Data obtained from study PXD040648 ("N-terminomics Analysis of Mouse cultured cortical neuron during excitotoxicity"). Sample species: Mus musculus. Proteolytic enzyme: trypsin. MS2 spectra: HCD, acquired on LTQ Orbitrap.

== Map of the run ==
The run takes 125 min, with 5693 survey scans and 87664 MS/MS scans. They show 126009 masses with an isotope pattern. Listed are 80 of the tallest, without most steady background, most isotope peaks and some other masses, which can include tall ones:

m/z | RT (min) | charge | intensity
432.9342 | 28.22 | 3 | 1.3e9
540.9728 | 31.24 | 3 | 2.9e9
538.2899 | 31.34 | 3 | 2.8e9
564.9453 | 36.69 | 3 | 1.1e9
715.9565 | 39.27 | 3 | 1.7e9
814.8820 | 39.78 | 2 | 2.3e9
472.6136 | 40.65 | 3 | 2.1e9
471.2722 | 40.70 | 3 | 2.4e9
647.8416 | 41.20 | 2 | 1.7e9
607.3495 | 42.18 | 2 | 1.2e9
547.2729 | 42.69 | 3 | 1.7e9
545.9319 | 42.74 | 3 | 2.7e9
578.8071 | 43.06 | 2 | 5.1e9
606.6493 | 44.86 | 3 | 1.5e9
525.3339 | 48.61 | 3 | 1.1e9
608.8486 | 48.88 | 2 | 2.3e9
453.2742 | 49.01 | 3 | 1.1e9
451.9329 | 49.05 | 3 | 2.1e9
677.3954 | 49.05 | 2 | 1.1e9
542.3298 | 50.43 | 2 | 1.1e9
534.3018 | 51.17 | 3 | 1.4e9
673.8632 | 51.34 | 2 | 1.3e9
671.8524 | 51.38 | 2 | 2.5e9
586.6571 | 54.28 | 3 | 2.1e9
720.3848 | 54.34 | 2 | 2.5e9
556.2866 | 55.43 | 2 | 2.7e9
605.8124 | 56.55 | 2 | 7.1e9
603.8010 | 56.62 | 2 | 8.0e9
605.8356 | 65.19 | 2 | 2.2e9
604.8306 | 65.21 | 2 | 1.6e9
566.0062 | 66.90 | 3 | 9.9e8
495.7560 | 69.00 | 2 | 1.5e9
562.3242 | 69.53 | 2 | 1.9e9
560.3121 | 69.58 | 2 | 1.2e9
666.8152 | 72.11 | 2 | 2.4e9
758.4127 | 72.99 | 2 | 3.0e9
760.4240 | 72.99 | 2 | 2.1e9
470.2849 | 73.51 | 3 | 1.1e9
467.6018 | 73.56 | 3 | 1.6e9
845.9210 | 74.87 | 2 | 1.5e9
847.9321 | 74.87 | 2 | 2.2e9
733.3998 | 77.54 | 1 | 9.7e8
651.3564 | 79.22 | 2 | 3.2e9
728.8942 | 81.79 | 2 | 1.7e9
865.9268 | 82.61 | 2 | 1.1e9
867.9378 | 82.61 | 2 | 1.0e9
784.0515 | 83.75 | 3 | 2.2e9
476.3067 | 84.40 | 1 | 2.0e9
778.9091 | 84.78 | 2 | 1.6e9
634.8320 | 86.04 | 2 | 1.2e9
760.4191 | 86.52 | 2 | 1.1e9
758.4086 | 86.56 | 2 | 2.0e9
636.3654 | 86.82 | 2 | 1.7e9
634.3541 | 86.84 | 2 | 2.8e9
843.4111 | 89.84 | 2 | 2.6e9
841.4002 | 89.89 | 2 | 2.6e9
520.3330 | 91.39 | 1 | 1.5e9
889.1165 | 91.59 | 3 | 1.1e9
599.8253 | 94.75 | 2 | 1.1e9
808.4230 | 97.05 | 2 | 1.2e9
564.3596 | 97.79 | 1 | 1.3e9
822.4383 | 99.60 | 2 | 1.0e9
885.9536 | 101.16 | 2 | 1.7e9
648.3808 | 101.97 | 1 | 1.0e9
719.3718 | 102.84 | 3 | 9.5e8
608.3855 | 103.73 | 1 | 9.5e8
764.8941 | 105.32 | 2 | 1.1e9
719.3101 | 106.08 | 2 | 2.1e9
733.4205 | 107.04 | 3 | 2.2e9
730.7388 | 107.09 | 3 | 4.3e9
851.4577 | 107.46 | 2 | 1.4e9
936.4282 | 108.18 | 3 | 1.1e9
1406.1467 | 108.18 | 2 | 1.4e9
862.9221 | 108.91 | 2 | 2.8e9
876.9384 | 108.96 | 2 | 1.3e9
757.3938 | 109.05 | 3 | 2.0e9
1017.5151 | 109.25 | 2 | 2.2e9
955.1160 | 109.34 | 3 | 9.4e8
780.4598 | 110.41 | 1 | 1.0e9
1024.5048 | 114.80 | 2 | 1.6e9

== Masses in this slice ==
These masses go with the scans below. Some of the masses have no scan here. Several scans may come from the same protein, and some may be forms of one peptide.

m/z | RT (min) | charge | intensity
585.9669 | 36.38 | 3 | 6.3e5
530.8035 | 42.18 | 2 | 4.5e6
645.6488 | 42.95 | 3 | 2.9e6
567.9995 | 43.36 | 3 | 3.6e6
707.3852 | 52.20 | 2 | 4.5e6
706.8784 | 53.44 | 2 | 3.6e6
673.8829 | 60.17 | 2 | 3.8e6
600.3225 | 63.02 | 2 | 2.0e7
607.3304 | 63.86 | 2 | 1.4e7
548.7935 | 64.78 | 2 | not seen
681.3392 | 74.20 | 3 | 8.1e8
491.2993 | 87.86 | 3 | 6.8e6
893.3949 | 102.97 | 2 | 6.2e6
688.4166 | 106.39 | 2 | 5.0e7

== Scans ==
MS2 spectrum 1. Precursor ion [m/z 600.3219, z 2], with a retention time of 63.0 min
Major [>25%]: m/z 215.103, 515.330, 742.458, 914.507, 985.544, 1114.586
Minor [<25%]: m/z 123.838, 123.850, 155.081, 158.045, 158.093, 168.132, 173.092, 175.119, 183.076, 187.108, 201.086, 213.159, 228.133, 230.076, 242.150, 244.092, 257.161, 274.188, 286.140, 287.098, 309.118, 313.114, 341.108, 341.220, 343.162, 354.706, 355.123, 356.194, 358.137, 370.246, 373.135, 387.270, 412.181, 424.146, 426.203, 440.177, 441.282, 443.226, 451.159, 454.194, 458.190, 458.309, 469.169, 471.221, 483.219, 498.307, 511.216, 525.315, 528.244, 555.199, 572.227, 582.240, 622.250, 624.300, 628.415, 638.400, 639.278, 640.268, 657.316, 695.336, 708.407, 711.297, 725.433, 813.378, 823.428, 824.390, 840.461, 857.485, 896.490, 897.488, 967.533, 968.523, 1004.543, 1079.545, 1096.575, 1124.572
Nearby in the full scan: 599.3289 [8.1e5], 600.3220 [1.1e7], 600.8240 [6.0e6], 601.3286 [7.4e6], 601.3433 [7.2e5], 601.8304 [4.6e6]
Peak labels: 175.119 -> y1 | 274.188 -> y2 | 387.270 -> y3 | 458.309 -> y4 | 515.330 -> y5 | 628.415 -> y6 | 742.458 -> y7 | 857.485 -> y8 | 914.507 -> y9 | 985.544 -> y10 | 215.103 -> b2 | 286.140 -> b3 | 343.162 -> b4 | 458.190 -> b5 | 572.227 -> b6 | 813.378 -> b9 | 158.093 -> y1-NH3 | 257.161 -> y2-NH3 | 370.246 -> y3-NH3 | 441.282 -> y4-NH3 | 498.307 -> y5-NH3 | 725.433 -> y7-NH3 | 840.461 -> y8-NH3 | 896.490 -> y9-H2O | 897.488 -> y9-NH3 | 967.533 -> y10-H2O | 968.523 -> y10-NH3 | 440.177 -> b5-H2O | 187.108 -> a2 | 213.159 -> int. LV | 228.133 -> int. NL | 230.076 -> int. DN | 242.150 -> int. LGA | 244.092 -> int. AGD | 287.098 -> int. GDN | 341.220 -> int. GALV | 356.194 -> int. NLGA | 358.137 -> int. AGDN
Candidate peptides:
* AE[Methyl]AGDNLGALVR, favoured

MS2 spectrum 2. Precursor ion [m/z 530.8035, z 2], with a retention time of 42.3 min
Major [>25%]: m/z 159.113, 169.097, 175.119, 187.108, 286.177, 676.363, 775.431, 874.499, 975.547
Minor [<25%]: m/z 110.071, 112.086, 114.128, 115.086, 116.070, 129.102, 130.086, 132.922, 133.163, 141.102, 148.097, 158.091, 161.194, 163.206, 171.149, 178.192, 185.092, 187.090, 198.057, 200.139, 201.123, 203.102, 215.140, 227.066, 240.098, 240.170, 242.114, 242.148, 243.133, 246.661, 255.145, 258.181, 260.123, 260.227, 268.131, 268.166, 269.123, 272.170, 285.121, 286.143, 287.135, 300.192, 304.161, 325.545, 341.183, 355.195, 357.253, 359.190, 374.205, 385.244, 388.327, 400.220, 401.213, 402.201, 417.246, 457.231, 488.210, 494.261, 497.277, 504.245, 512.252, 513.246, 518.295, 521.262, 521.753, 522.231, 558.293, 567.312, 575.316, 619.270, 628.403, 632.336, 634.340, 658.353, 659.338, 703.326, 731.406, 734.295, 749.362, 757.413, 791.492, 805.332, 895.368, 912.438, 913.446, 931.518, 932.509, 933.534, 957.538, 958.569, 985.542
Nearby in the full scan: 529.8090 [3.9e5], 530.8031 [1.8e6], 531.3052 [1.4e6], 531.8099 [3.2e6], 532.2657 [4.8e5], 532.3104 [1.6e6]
Peak labels: 175.119 -> y1 | 304.161 -> y2 | 417.246 -> y3 | 518.295 -> y4 | 575.316 -> y5 | 676.363 -> y6 | 775.431 -> y7 | 874.499 -> y8 | 975.547 -> y9 | 187.108 -> b2 | 286.177 -> b3 | 385.244 -> b4 | 158.091 -> y1-NH3 | 287.135 -> y2-NH3 | 400.220 -> y3-NH3 | 558.293 -> y5-NH3 | 658.353 -> y6-H2O | 659.338 -> y6-NH3 | 757.413 -> y7-H2O | 957.538 -> y9-H2O | 169.097 -> b2-H2O | 268.166 -> b3-H2O | 159.113 -> a2 | 258.181 -> a3 | 201.123 -> int. TV | 215.140 -> int. TL | 242.114 -> int. TGT-H2O | 243.133 -> int. LE | 260.123 -> int. TGT | 300.192 -> int. TVV | 359.190 -> int. VTGT | 112.086 -> R-NH3 immonium
Candidate peptides:
* [Dimethyl]-GTVVTGTLER, probable

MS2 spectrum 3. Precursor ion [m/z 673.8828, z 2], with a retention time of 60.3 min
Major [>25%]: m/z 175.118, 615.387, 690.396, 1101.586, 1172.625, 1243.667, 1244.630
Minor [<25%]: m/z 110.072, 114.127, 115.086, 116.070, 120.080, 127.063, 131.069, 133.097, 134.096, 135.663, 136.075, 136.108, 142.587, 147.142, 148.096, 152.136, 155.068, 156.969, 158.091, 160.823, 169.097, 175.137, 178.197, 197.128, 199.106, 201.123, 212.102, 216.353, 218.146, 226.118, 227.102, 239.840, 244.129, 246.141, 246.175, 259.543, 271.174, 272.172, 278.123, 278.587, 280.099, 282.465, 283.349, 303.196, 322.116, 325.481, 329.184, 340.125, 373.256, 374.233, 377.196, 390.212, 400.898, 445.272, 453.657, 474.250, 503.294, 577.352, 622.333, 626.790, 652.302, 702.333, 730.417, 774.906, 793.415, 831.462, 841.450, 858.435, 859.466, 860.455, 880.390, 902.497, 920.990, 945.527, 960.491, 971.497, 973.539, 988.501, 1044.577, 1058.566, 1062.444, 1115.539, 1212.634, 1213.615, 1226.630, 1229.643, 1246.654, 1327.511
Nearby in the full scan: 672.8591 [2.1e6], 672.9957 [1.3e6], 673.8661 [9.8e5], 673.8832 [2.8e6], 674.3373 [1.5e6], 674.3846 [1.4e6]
Peak labels: 175.118 -> y1 | 373.256 -> y3 | 615.387 -> y5 | 730.417 -> y6 | 831.462 -> y7 | 902.497 -> y8 | 973.539 -> y9 | 1044.577 -> y10 | 1101.586 -> y11 | 1243.667 -> y13 | 622.333 -> y13++ | 175.137 -> b2 | 246.175 -> b3 | 303.196 -> b4 | 374.233 -> b5 | 445.272 -> b6 | 1172.625 -> b13 | 158.091 -> y1-NH3 | 1226.630 -> y13-NH3 | 147.142 -> a2 | 226.118 -> int. AAT-H2O | 244.129 -> int. AAT
Candidate peptides:
* [Dimethyl:2H(4)]-AAAGAAATDLEVVR, probable

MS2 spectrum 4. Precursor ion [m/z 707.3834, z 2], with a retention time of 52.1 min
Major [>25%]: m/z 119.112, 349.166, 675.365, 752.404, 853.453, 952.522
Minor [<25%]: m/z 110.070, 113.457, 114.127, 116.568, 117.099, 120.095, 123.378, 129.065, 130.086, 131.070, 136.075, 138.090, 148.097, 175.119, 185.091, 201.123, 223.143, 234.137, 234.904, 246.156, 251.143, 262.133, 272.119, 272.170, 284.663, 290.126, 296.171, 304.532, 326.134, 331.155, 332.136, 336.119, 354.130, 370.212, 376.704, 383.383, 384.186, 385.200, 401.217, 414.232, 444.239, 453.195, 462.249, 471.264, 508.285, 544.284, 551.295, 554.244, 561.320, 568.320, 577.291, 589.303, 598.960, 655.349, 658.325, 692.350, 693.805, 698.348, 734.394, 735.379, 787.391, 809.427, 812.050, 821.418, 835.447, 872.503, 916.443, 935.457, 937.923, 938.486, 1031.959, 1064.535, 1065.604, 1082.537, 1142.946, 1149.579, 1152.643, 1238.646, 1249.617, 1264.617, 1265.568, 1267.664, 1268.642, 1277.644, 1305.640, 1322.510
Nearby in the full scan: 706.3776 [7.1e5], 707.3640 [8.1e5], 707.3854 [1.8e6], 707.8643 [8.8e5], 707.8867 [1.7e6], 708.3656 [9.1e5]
Peak labels: 175.119 -> y1 | 246.156 -> y2 | 471.264 -> y4 | 568.320 -> y5 | 655.349 -> y6 | 752.404 -> y7 | 376.704 -> y7++ | 853.453 -> y8 | 952.522 -> y9 | 1065.604 -> y10 | 1152.643 -> y11 | 1267.664 -> y12 | 262.133 -> b2 | 349.166 -> b3 | 462.249 -> b4 | 561.320 -> b5 | 551.295 -> y5-NH3 | 734.394 -> y7-H2O | 735.379 -> y7-NH3 | 835.447 -> y8-H2O | 331.155 -> b3-H2O | 332.136 -> b3-NH3 | 444.239 -> b4-H2O | 119.112 -> a1 | 234.137 -> a2 | 185.091 -> int. PS | 201.123 -> int. SI
Candidate peptides:
* [Dimethyl:2H(4)]-NDSIVTPSPPQAR, probable

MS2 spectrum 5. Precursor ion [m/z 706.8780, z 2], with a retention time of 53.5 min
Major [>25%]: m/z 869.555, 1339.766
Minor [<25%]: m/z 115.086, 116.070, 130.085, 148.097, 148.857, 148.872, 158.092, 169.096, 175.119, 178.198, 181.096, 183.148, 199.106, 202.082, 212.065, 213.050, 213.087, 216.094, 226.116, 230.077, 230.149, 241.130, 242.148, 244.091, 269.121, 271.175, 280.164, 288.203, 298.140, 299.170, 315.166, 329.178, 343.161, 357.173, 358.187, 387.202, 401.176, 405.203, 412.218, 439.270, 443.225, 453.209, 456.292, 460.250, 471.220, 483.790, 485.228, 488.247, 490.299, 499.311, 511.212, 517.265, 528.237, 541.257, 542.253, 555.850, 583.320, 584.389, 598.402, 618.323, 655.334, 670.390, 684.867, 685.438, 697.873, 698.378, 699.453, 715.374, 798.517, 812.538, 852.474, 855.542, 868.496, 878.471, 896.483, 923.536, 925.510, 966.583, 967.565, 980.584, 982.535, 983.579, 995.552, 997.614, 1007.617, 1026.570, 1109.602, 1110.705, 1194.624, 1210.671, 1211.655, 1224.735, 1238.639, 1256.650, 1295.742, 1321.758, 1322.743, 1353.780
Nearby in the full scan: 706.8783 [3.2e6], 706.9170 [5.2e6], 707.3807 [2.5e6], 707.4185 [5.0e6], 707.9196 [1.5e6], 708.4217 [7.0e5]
Peak labels: 175.119 -> y1 | 517.265 -> y4 | 618.323 -> y5 | 715.374 -> y6 | 358.187 -> y6++ | 925.510 -> y8 | 1026.570 -> y9 | 387.202 -> b3 | 488.247 -> b4 | 698.378 -> b6 | 896.483 -> b8 | 995.552 -> b9 | 1109.602 -> b10 | 1238.639 -> b11 | 158.092 -> y1-NH3 | 401.176 -> y3-NH3 | 583.320 -> y10-NH3++ | 213.087 -> b2-H2O | 471.220 -> b4-NH3 | 878.471 -> b8-H2O | 460.250 -> a4 | 670.390 -> a6 | 967.565 -> a9 | 697.873 -> parent-H2O++ | 315.166 -> int. TVN | 343.161 -> int. VNE | 412.218 -> int. PTVN
Candidate peptides:
* [Acetyl]-STRTPLPTVNER, secure

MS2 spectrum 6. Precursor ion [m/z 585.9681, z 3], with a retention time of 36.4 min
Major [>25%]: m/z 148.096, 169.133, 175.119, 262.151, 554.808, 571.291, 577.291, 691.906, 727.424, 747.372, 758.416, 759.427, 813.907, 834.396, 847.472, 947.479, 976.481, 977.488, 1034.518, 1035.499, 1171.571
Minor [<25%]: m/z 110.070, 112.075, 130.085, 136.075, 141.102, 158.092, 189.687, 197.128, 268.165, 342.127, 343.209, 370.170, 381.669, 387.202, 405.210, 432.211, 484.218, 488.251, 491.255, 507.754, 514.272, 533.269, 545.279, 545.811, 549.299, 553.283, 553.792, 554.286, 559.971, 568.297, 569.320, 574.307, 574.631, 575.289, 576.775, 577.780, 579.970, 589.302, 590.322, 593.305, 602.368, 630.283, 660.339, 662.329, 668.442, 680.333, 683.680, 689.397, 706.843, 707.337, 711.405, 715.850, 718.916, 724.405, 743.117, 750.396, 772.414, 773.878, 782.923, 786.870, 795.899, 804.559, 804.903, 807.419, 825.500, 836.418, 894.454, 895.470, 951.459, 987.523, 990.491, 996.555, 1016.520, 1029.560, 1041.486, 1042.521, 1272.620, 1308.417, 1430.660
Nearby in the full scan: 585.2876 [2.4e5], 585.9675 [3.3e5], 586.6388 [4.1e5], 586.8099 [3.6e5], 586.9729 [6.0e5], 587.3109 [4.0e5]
Peak labels: 175.119 -> y1 | 387.202 -> y3 | 488.251 -> y4 | 589.302 -> y5 | 660.339 -> y6 | 747.372 -> y7 | 834.396 -> y8 | 947.479 -> y9 | 1034.518 -> y10 | 1171.571 -> y11 | 1272.620 -> y12 | 680.333 -> y13++ | 1430.660 -> y14 | 715.850 -> y14++ | 813.907 -> y16++ | 130.085 -> b1 | 405.210 -> b8++ | 158.092 -> y1-NH3 | 370.170 -> y3-NH3 | 571.291 -> y5-H2O | 1016.520 -> y10-H2O | 577.291 -> y11-H2O++ | 577.780 -> y11-NH3++ | 706.843 -> y14-H2O++ | 707.337 -> y14-NH3++ | 804.903 -> y16-H2O++ | 575.289 -> b12-H2O++ | 579.970 -> parent-H2O+++ | 268.165 -> int. PVA | 593.305 -> int. PVASTH | 110.070 -> H immonium
Candidate peptides:
* [Dimethyl]-TPVASTHSISSATTPDR, probable

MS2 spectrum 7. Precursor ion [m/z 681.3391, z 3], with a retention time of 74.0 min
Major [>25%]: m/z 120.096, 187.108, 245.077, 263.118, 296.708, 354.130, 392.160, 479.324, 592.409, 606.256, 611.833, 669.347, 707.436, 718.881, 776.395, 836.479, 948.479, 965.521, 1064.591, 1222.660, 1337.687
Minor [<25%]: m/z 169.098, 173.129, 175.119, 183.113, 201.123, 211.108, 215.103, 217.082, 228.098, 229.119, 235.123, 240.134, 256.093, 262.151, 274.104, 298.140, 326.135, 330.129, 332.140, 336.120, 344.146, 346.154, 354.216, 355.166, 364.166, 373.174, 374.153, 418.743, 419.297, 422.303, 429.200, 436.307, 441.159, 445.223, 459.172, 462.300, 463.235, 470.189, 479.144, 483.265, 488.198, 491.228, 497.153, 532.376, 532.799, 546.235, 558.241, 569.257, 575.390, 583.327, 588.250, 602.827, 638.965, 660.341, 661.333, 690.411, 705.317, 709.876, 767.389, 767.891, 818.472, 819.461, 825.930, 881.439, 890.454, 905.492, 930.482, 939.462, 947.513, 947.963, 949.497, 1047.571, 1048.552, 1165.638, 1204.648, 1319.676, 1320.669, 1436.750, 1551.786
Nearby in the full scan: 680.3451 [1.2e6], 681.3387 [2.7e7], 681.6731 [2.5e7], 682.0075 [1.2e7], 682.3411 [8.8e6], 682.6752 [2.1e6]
Peak labels: none
Candidate peptides: unknown

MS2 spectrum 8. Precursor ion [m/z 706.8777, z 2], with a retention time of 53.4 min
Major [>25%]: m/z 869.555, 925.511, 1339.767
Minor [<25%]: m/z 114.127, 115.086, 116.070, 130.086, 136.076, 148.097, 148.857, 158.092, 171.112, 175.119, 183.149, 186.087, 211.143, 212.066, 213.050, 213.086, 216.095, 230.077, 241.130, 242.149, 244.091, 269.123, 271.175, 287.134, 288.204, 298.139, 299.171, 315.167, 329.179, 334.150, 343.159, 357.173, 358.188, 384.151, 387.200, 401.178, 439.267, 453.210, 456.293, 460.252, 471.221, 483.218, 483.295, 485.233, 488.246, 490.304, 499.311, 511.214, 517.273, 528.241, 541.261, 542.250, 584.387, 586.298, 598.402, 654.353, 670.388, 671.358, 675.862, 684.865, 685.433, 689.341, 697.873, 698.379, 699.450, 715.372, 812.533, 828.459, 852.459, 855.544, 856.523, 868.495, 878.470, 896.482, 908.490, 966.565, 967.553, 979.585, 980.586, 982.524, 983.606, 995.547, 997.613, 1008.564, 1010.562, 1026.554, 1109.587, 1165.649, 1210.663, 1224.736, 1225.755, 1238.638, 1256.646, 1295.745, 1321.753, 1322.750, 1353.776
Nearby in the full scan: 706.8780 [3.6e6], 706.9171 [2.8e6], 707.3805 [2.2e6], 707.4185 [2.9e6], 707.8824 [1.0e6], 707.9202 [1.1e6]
Same precursor as scan 5 and at about the same time. Recurring here: scan 5's b10, b11, y1, y4, y6, y6++, y8 and y9.
Peak labels: 175.119 -> y1 | 517.273 -> y4 | 715.372 -> y6 | 358.188 -> y6++ | 828.459 -> y7 | 925.511 -> y8 | 1026.554 -> y9 | 387.200 -> b3 | 488.246 -> b4 | 698.379 -> b6 | 896.482 -> b8 | 995.547 -> b9 | 1109.587 -> b10 | 1238.638 -> b11 | 158.092 -> y1-NH3 | 287.134 -> y2-NH3 | 401.178 -> y3-NH3 | 908.490 -> y8-NH3 | 1165.649 -> y10-NH3 | 213.086 -> b2-H2O | 471.221 -> b4-NH3 | 878.470 -> b8-H2O | 460.252 -> a4 | 670.388 -> a6 | 967.553 -> a9 | 697.873 -> parent-H2O++ | 315.167 -> int. TVN | 343.159 -> int. VNE | 541.261 -> int. PTVNE
Candidate peptides:
* [Acetyl]-STRTPLPTVNER, secure

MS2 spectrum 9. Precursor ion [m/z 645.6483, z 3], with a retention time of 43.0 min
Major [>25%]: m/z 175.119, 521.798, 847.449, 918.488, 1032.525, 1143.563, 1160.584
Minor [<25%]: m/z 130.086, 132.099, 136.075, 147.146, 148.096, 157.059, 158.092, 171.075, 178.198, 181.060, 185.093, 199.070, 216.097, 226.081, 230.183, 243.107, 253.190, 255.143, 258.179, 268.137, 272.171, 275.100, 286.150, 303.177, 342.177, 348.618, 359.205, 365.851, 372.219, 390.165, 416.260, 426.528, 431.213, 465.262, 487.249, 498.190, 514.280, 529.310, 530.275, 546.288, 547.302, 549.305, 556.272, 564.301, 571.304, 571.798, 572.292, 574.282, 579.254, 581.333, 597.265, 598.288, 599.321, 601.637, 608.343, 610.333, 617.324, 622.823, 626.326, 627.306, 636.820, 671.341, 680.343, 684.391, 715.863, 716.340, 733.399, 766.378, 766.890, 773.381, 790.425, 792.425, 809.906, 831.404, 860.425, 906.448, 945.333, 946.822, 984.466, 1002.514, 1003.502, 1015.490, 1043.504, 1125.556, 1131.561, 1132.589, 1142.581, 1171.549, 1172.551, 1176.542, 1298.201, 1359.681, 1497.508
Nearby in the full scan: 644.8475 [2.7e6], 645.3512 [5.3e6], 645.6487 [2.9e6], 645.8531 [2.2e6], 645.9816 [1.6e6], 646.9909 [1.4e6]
Peak labels: 175.119 -> y1 | 359.205 -> y3 | 529.310 -> y5 | 773.381 -> y7 | 465.262 -> y8++ | 521.798 -> y9++ | 622.823 -> y11++ | 1359.681 -> y12 | 680.343 -> y12++ | 715.863 -> y13++ | 766.378 -> y14++ | 809.906 -> y15++ | 860.425 -> y16++ | 216.097 -> b2 | 158.092 -> y1-NH3 | 342.177 -> y3-NH3 | 626.326 -> y6-H2O | 627.306 -> y6-NH3 | 671.341 -> y12-H2O++ | 199.070 -> b2-NH3
Candidate peptides:
* SQTSTADSDLK[Dimethyl]EDGIPSR, probable

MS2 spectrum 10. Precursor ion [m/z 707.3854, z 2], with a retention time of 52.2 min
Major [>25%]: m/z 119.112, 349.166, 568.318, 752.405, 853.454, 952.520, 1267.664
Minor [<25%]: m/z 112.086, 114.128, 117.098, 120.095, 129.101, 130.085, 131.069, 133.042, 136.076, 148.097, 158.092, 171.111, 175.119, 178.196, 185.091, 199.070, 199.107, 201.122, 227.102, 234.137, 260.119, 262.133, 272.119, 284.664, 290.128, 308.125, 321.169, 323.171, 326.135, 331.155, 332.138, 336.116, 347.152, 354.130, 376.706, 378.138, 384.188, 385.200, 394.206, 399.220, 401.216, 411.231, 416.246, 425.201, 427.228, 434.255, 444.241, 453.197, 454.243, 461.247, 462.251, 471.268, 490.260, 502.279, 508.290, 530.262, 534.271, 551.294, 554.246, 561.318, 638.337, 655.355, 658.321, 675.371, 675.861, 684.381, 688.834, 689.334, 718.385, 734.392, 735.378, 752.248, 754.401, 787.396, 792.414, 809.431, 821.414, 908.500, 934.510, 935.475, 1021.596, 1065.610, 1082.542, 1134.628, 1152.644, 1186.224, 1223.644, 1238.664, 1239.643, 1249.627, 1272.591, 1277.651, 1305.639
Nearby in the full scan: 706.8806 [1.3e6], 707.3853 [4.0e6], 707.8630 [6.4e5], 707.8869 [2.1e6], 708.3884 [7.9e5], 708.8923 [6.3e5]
The same precursor as scan 4 and at about the same time. Shared peaks include scan 4's y6, y7, y7++, y8, y9, y10, y11 and y12.
Peak labels: 175.119 -> y1 | 471.268 -> y4 | 568.318 -> y5 | 655.355 -> y6 | 752.405 -> y7 | 376.706 -> y7++ | 853.454 -> y8 | 427.228 -> y8++ | 952.520 -> y9 | 1065.610 -> y10 | 1152.644 -> y11 | 1267.664 -> y12 | 262.133 -> b2 | 349.166 -> b3 | 462.251 -> b4 | 561.318 -> b5 | 1239.643 -> b12 | 158.092 -> y1-NH3 | 454.243 -> y4-NH3 | 551.294 -> y5-NH3 | 734.392 -> y7-H2O | 735.378 -> y7-NH3 | 934.510 -> y9-H2O | 1134.628 -> y11-H2O | 331.155 -> b3-H2O | 332.138 -> b3-NH3 | 444.241 -> b4-H2O | 119.112 -> a1 | 234.137 -> a2 | 321.169 -> a3 | 434.255 -> a4 | 171.111 -> int. TP-CO | 185.091 -> int. PS | 199.107 -> int. TP | 201.122 -> int. SI | 323.171 -> int. PPQ | 394.206 -> int. PPQA | 112.086 -> R-NH3 immonium
Candidate peptides:
* [Dimethyl:2H(4)]-NDSIVTPSPPQAR, probable

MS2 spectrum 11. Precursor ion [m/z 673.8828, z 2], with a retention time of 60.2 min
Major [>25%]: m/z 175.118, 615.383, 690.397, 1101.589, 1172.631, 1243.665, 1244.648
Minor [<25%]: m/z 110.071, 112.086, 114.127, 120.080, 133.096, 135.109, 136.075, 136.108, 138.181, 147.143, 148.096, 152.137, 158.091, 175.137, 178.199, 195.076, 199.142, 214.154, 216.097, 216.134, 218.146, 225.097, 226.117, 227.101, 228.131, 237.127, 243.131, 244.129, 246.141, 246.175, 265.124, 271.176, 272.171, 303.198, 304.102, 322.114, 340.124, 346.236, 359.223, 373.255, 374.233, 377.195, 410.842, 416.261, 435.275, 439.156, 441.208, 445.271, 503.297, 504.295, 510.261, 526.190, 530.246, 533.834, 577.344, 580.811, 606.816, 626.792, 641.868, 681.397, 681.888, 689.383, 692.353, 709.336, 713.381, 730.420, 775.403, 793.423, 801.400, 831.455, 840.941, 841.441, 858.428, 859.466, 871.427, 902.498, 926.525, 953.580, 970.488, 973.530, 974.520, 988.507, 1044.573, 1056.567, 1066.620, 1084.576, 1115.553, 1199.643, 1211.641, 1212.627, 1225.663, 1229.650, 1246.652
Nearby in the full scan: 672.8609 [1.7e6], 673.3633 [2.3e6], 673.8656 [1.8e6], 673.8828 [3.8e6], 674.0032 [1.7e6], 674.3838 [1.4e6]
The same precursor as scan 3 and at about the same time. Shared peaks include that scan's y5, y6, y7, y8, y9, y10, y11 and y13.
Peak labels: 175.118 -> y1 | 373.255 -> y3 | 615.383 -> y5 | 730.420 -> y6 | 831.455 -> y7 | 902.498 -> y8 | 973.530 -> y9 | 1044.573 -> y10 | 1101.589 -> y11 | 1243.665 -> y13 | 175.137 -> b2 | 246.175 -> b3 | 303.198 -> b4 | 374.233 -> b5 | 445.271 -> b6 | 974.520 -> b11 | 1172.631 -> b13 | 158.091 -> y1-NH3 | 713.381 -> y6-NH3 | 1084.576 -> y11-NH3 | 1225.663 -> y13-H2O | 147.143 -> a2 | 346.236 -> a5 | 199.142 -> int. VV | 226.117 -> int. AAT-H2O | 243.131 -> int. LE | 244.129 -> int. AAT | 112.086 -> R-NH3 immonium
Candidate peptides:
* [Dimethyl:2H(4)]-AAAGAAATDLEVVR, probable

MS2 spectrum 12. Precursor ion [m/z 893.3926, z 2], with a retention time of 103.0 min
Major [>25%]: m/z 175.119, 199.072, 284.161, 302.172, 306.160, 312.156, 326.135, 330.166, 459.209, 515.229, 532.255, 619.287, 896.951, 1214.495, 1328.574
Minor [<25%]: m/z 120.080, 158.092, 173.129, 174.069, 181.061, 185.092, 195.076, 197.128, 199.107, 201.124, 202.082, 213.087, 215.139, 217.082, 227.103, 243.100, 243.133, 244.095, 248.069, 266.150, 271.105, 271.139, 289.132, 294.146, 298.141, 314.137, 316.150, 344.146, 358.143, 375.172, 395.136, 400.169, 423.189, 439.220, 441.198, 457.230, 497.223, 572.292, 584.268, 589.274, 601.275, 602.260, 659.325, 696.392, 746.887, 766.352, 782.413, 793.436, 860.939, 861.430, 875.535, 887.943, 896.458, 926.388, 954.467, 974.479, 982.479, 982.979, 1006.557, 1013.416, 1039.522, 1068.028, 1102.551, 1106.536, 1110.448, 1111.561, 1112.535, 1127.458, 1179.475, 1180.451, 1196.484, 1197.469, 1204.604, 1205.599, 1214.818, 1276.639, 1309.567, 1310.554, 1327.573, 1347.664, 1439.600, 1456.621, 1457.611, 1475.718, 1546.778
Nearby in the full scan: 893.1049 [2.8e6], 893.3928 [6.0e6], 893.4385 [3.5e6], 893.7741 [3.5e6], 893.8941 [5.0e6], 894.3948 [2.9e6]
Peak labels: 175.119 -> y1 | 306.160 -> y2 | 532.255 -> y4 | 619.287 -> y5 | 766.352 -> y6 | 926.388 -> y7 | 1013.416 -> y8 | 1127.458 -> y9 | 1214.495 -> y10 | 1327.573 -> y11 | 1456.621 -> y12 | 217.082 -> b2 | 330.166 -> b3 | 459.209 -> b4 | 572.292 -> b5 | 659.325 -> b6 | 158.092 -> y1-NH3 | 289.132 -> y2-NH3 | 515.229 -> y4-NH3 | 601.275 -> y5-H2O | 602.260 -> y5-NH3 | 1196.484 -> y10-H2O | 1197.469 -> y10-NH3 | 1309.567 -> y11-H2O | 1310.554 -> y11-NH3 | 1439.600 -> y12-NH3 | 199.072 -> b2-H2O | 312.156 -> b3-H2O | 441.198 -> b4-H2O | 302.172 -> a3 | 173.129 -> int. SL-CO | 185.092 -> int. SP | 199.107 -> int. PE-CO | 201.124 -> int. SL | 202.082 -> int. SN | 215.139 -> int. LE-CO | 227.103 -> int. PE | 243.133 -> int. LE | 248.069 -> int. SC[Carbamidomethyl] | 314.137 -> int. SPE | 358.143 -> int. PEM | 395.136 -> int. SC[Carbamidomethyl]F | 120.080 -> F immonium | 1328.574 -> y11 iso1
Candidate peptides:
* [Acetyl]-SSLEISNSC[Carbamidomethyl]FSPEMR, secure

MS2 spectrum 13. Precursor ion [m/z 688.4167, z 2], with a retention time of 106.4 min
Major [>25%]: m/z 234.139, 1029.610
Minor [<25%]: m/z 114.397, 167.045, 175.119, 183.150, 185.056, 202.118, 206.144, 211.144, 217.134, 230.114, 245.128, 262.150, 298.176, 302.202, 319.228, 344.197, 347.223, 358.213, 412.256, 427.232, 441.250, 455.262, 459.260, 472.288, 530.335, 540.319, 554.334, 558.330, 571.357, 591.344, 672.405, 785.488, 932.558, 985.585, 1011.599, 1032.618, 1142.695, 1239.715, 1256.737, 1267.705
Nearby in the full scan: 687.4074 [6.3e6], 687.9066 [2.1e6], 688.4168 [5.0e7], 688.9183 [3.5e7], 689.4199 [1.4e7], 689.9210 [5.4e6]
Peak labels: 175.119 -> y1 | 932.558 -> y8 | 1029.610 -> y9 | 1142.695 -> y10 | 1256.737 -> y12 | 234.139 -> b3 | 347.223 -> b4 | 1011.599 -> y9-H2O | 1239.715 -> y12-NH3 | 206.144 -> a3 | 319.228 -> a4 | 183.150 -> int. LP-CO | 211.144 -> int. LP
Candidate peptides:
* [Dimethyl:2H(4)]-SGGLPLVLSMLTR, uncertain

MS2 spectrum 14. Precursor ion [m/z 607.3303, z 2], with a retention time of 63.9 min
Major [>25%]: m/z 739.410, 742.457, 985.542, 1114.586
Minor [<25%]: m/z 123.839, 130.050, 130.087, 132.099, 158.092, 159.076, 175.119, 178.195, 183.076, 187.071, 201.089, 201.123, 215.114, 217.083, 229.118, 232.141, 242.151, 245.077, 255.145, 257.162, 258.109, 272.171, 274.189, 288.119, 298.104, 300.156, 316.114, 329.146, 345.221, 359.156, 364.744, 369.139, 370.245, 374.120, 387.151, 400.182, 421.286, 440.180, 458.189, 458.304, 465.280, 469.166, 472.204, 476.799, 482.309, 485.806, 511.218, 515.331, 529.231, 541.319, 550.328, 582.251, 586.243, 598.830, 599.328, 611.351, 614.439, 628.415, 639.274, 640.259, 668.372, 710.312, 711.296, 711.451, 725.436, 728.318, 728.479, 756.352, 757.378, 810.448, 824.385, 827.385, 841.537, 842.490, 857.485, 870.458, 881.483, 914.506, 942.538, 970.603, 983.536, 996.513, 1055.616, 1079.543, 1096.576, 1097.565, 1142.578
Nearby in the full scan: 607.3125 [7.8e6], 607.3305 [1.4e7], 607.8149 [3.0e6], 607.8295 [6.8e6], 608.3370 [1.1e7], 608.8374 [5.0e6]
Peak labels: 175.119 -> y1 | 274.189 -> y2 | 458.304 -> y4 | 515.331 -> y5 | 628.415 -> y6 | 742.457 -> y7 | 857.485 -> y8 | 914.506 -> y9 | 985.542 -> y10 | 1114.586 -> y11 | 229.118 -> b2 | 300.156 -> b3 | 472.204 -> b5 | 586.243 -> b6 | 756.352 -> b8 | 827.385 -> b9 | 158.092 -> y1-NH3 | 257.162 -> y2-NH3 | 370.245 -> y3-NH3 | 725.436 -> y7-NH3 | 1096.576 -> y11-H2O | 1097.565 -> y11-NH3 | 201.123 -> a2 | 183.076 -> int. EA-H2O | 201.089 -> int. EA | 242.151 -> int. LGA | 258.109 -> int. EAG | 400.182 -> int. GDNL
Candidate peptides:
* [Dimethyl]-AEAGDNLGALVR, probable

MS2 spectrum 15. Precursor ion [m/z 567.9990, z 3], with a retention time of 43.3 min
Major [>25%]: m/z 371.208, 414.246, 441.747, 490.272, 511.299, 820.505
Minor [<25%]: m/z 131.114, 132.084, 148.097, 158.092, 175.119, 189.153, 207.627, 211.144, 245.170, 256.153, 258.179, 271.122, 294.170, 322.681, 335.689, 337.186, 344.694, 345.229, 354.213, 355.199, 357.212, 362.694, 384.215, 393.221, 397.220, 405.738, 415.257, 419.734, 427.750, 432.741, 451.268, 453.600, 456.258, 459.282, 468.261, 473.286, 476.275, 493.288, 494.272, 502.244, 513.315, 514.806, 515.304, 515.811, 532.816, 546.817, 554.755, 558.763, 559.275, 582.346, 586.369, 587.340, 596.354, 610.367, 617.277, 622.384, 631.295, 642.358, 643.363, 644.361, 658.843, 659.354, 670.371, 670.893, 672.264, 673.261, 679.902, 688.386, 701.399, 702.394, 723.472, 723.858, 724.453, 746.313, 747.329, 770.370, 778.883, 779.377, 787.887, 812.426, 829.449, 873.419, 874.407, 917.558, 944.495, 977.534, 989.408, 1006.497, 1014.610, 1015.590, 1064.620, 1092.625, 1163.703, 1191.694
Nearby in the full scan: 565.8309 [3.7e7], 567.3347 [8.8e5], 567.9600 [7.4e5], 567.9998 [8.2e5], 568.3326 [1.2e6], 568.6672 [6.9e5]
Peak labels: 175.119 -> y1 | 414.246 -> y4 | 207.627 -> y4++ | 511.299 -> y5 | 256.153 -> y5++ | 610.367 -> y6 | 820.505 -> y8 | 917.558 -> y9 | 459.282 -> y9++ | 1014.610 -> y10 | 587.340 -> b4 | 294.170 -> b4++ | 688.386 -> b5 | 344.694 -> b5++ | 393.221 -> b6++ | 441.747 -> b7++ | 490.272 -> b8++ | 1092.625 -> b9 | 546.817 -> b9++ | 1191.694 -> b10 | 596.354 -> b10++ | 158.092 -> y1-NH3 | 397.220 -> y4-NH3 | 494.272 -> y5-NH3 | 670.371 -> b5-H2O | 335.689 -> b5-H2O++ | 384.215 -> b6-H2O++ | 432.741 -> b7-H2O++ | 1163.703 -> a10 | 211.144 -> int. PL | 337.186 -> int. PPAA
Candidate peptides:
* MR[Dimethyl]K[Dimethyl]DTPPPLVPPAAR, favoured

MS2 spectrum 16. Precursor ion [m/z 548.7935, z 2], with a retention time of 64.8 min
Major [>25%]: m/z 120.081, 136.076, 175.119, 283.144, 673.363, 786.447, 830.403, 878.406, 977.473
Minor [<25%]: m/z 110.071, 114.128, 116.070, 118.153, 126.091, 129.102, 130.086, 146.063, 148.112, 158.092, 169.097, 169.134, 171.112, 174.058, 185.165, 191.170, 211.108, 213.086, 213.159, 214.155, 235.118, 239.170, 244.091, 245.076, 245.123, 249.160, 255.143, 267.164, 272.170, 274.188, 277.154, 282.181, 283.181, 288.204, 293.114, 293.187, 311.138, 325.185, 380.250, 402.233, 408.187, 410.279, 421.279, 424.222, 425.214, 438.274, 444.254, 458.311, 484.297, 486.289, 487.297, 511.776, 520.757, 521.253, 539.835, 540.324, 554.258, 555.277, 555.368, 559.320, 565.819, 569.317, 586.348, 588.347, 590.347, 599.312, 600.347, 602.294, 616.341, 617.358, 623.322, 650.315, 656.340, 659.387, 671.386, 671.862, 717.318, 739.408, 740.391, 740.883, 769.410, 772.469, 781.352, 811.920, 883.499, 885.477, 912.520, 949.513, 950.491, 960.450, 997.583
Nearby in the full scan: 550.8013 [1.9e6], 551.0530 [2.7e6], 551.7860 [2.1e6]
Peak labels: 175.119 -> y1 | 274.188 -> y2 | 559.320 -> y5 | 616.341 -> y6 | 673.363 -> y7 | 786.447 -> y8 | 949.513 -> y9 | 311.138 -> b2 | 424.222 -> b3 | 158.092 -> y1-NH3 | 444.254 -> y4-H2O | 599.312 -> y6-NH3 | 656.340 -> y7-NH3 | 283.144 -> a2 | 171.112 -> int. LG | 249.160 -> int. YL-CO | 277.154 -> int. YL | 325.185 -> int. LGGP | 120.081 -> F immonium | 136.076 -> Y immonium
Candidate peptides:
* FYLGGPTSVR, secure

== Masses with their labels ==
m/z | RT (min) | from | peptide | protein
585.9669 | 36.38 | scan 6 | [Dimethyl]-TPVASTHSISSATTPDR | Mark3
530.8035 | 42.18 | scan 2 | [Dimethyl]-GTVVTGTLER | Tufm
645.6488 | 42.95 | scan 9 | SQTSTADSDLK[Dimethyl]EDGIPSR | Mark3
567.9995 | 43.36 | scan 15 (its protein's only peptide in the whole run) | MR[Dimethyl]K[Dimethyl]DTPPPLVPPAAR (uncertain) | Wdr77, if the peptide is right (rests on one peptide)
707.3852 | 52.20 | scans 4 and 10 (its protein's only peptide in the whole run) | [Dimethyl:2H(4)]-NDSIVTPSPPQAR | Mff (rests on one peptide)
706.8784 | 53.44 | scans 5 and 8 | [Acetyl]-STRTPLPTVNER | Mark3
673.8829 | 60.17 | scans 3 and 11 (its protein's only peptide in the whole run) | [Dimethyl:2H(4)]-AAAGAAATDLEVVR | Pigs (rests on one peptide)
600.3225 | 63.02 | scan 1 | AE[Methyl]AGDNLGALVR (uncertain) | Tufm, if the peptide is right
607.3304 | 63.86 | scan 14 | [Dimethyl]-AEAGDNLGALVR | Tufm
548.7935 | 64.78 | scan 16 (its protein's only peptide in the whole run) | FYLGGPTSVR | Samm50 (rests on one peptide)
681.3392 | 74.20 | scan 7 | unknown | -
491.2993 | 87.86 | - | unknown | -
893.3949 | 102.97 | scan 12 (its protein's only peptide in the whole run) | [Acetyl]-SSLEISNSC[Carbamidomethyl]FSPEMR | Mocs2 (rests on one peptide)
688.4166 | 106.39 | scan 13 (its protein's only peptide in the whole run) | [Dimethyl:2H(4)]-SGGLPLVLSMLTR (only a guess) | Usp9x, if the peptide is right (rests on one peptide)

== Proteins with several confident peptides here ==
- Scans 2 and 14: 2 peptides of Elongation factor Tu, mitochondrial (Tufm, Q8BFR5). These scans cover residues 272-281 and 316-327 of its 452 residues. Scan 1 may belong here too.
- Scans 5, 6, 8 and 9: 3 peptides of MAP/microtubule affinity-regulating kinase 3 (Mark3, Q03141). These scans cover residues 2-13, 436-453 and 536-552 of its 753 residues.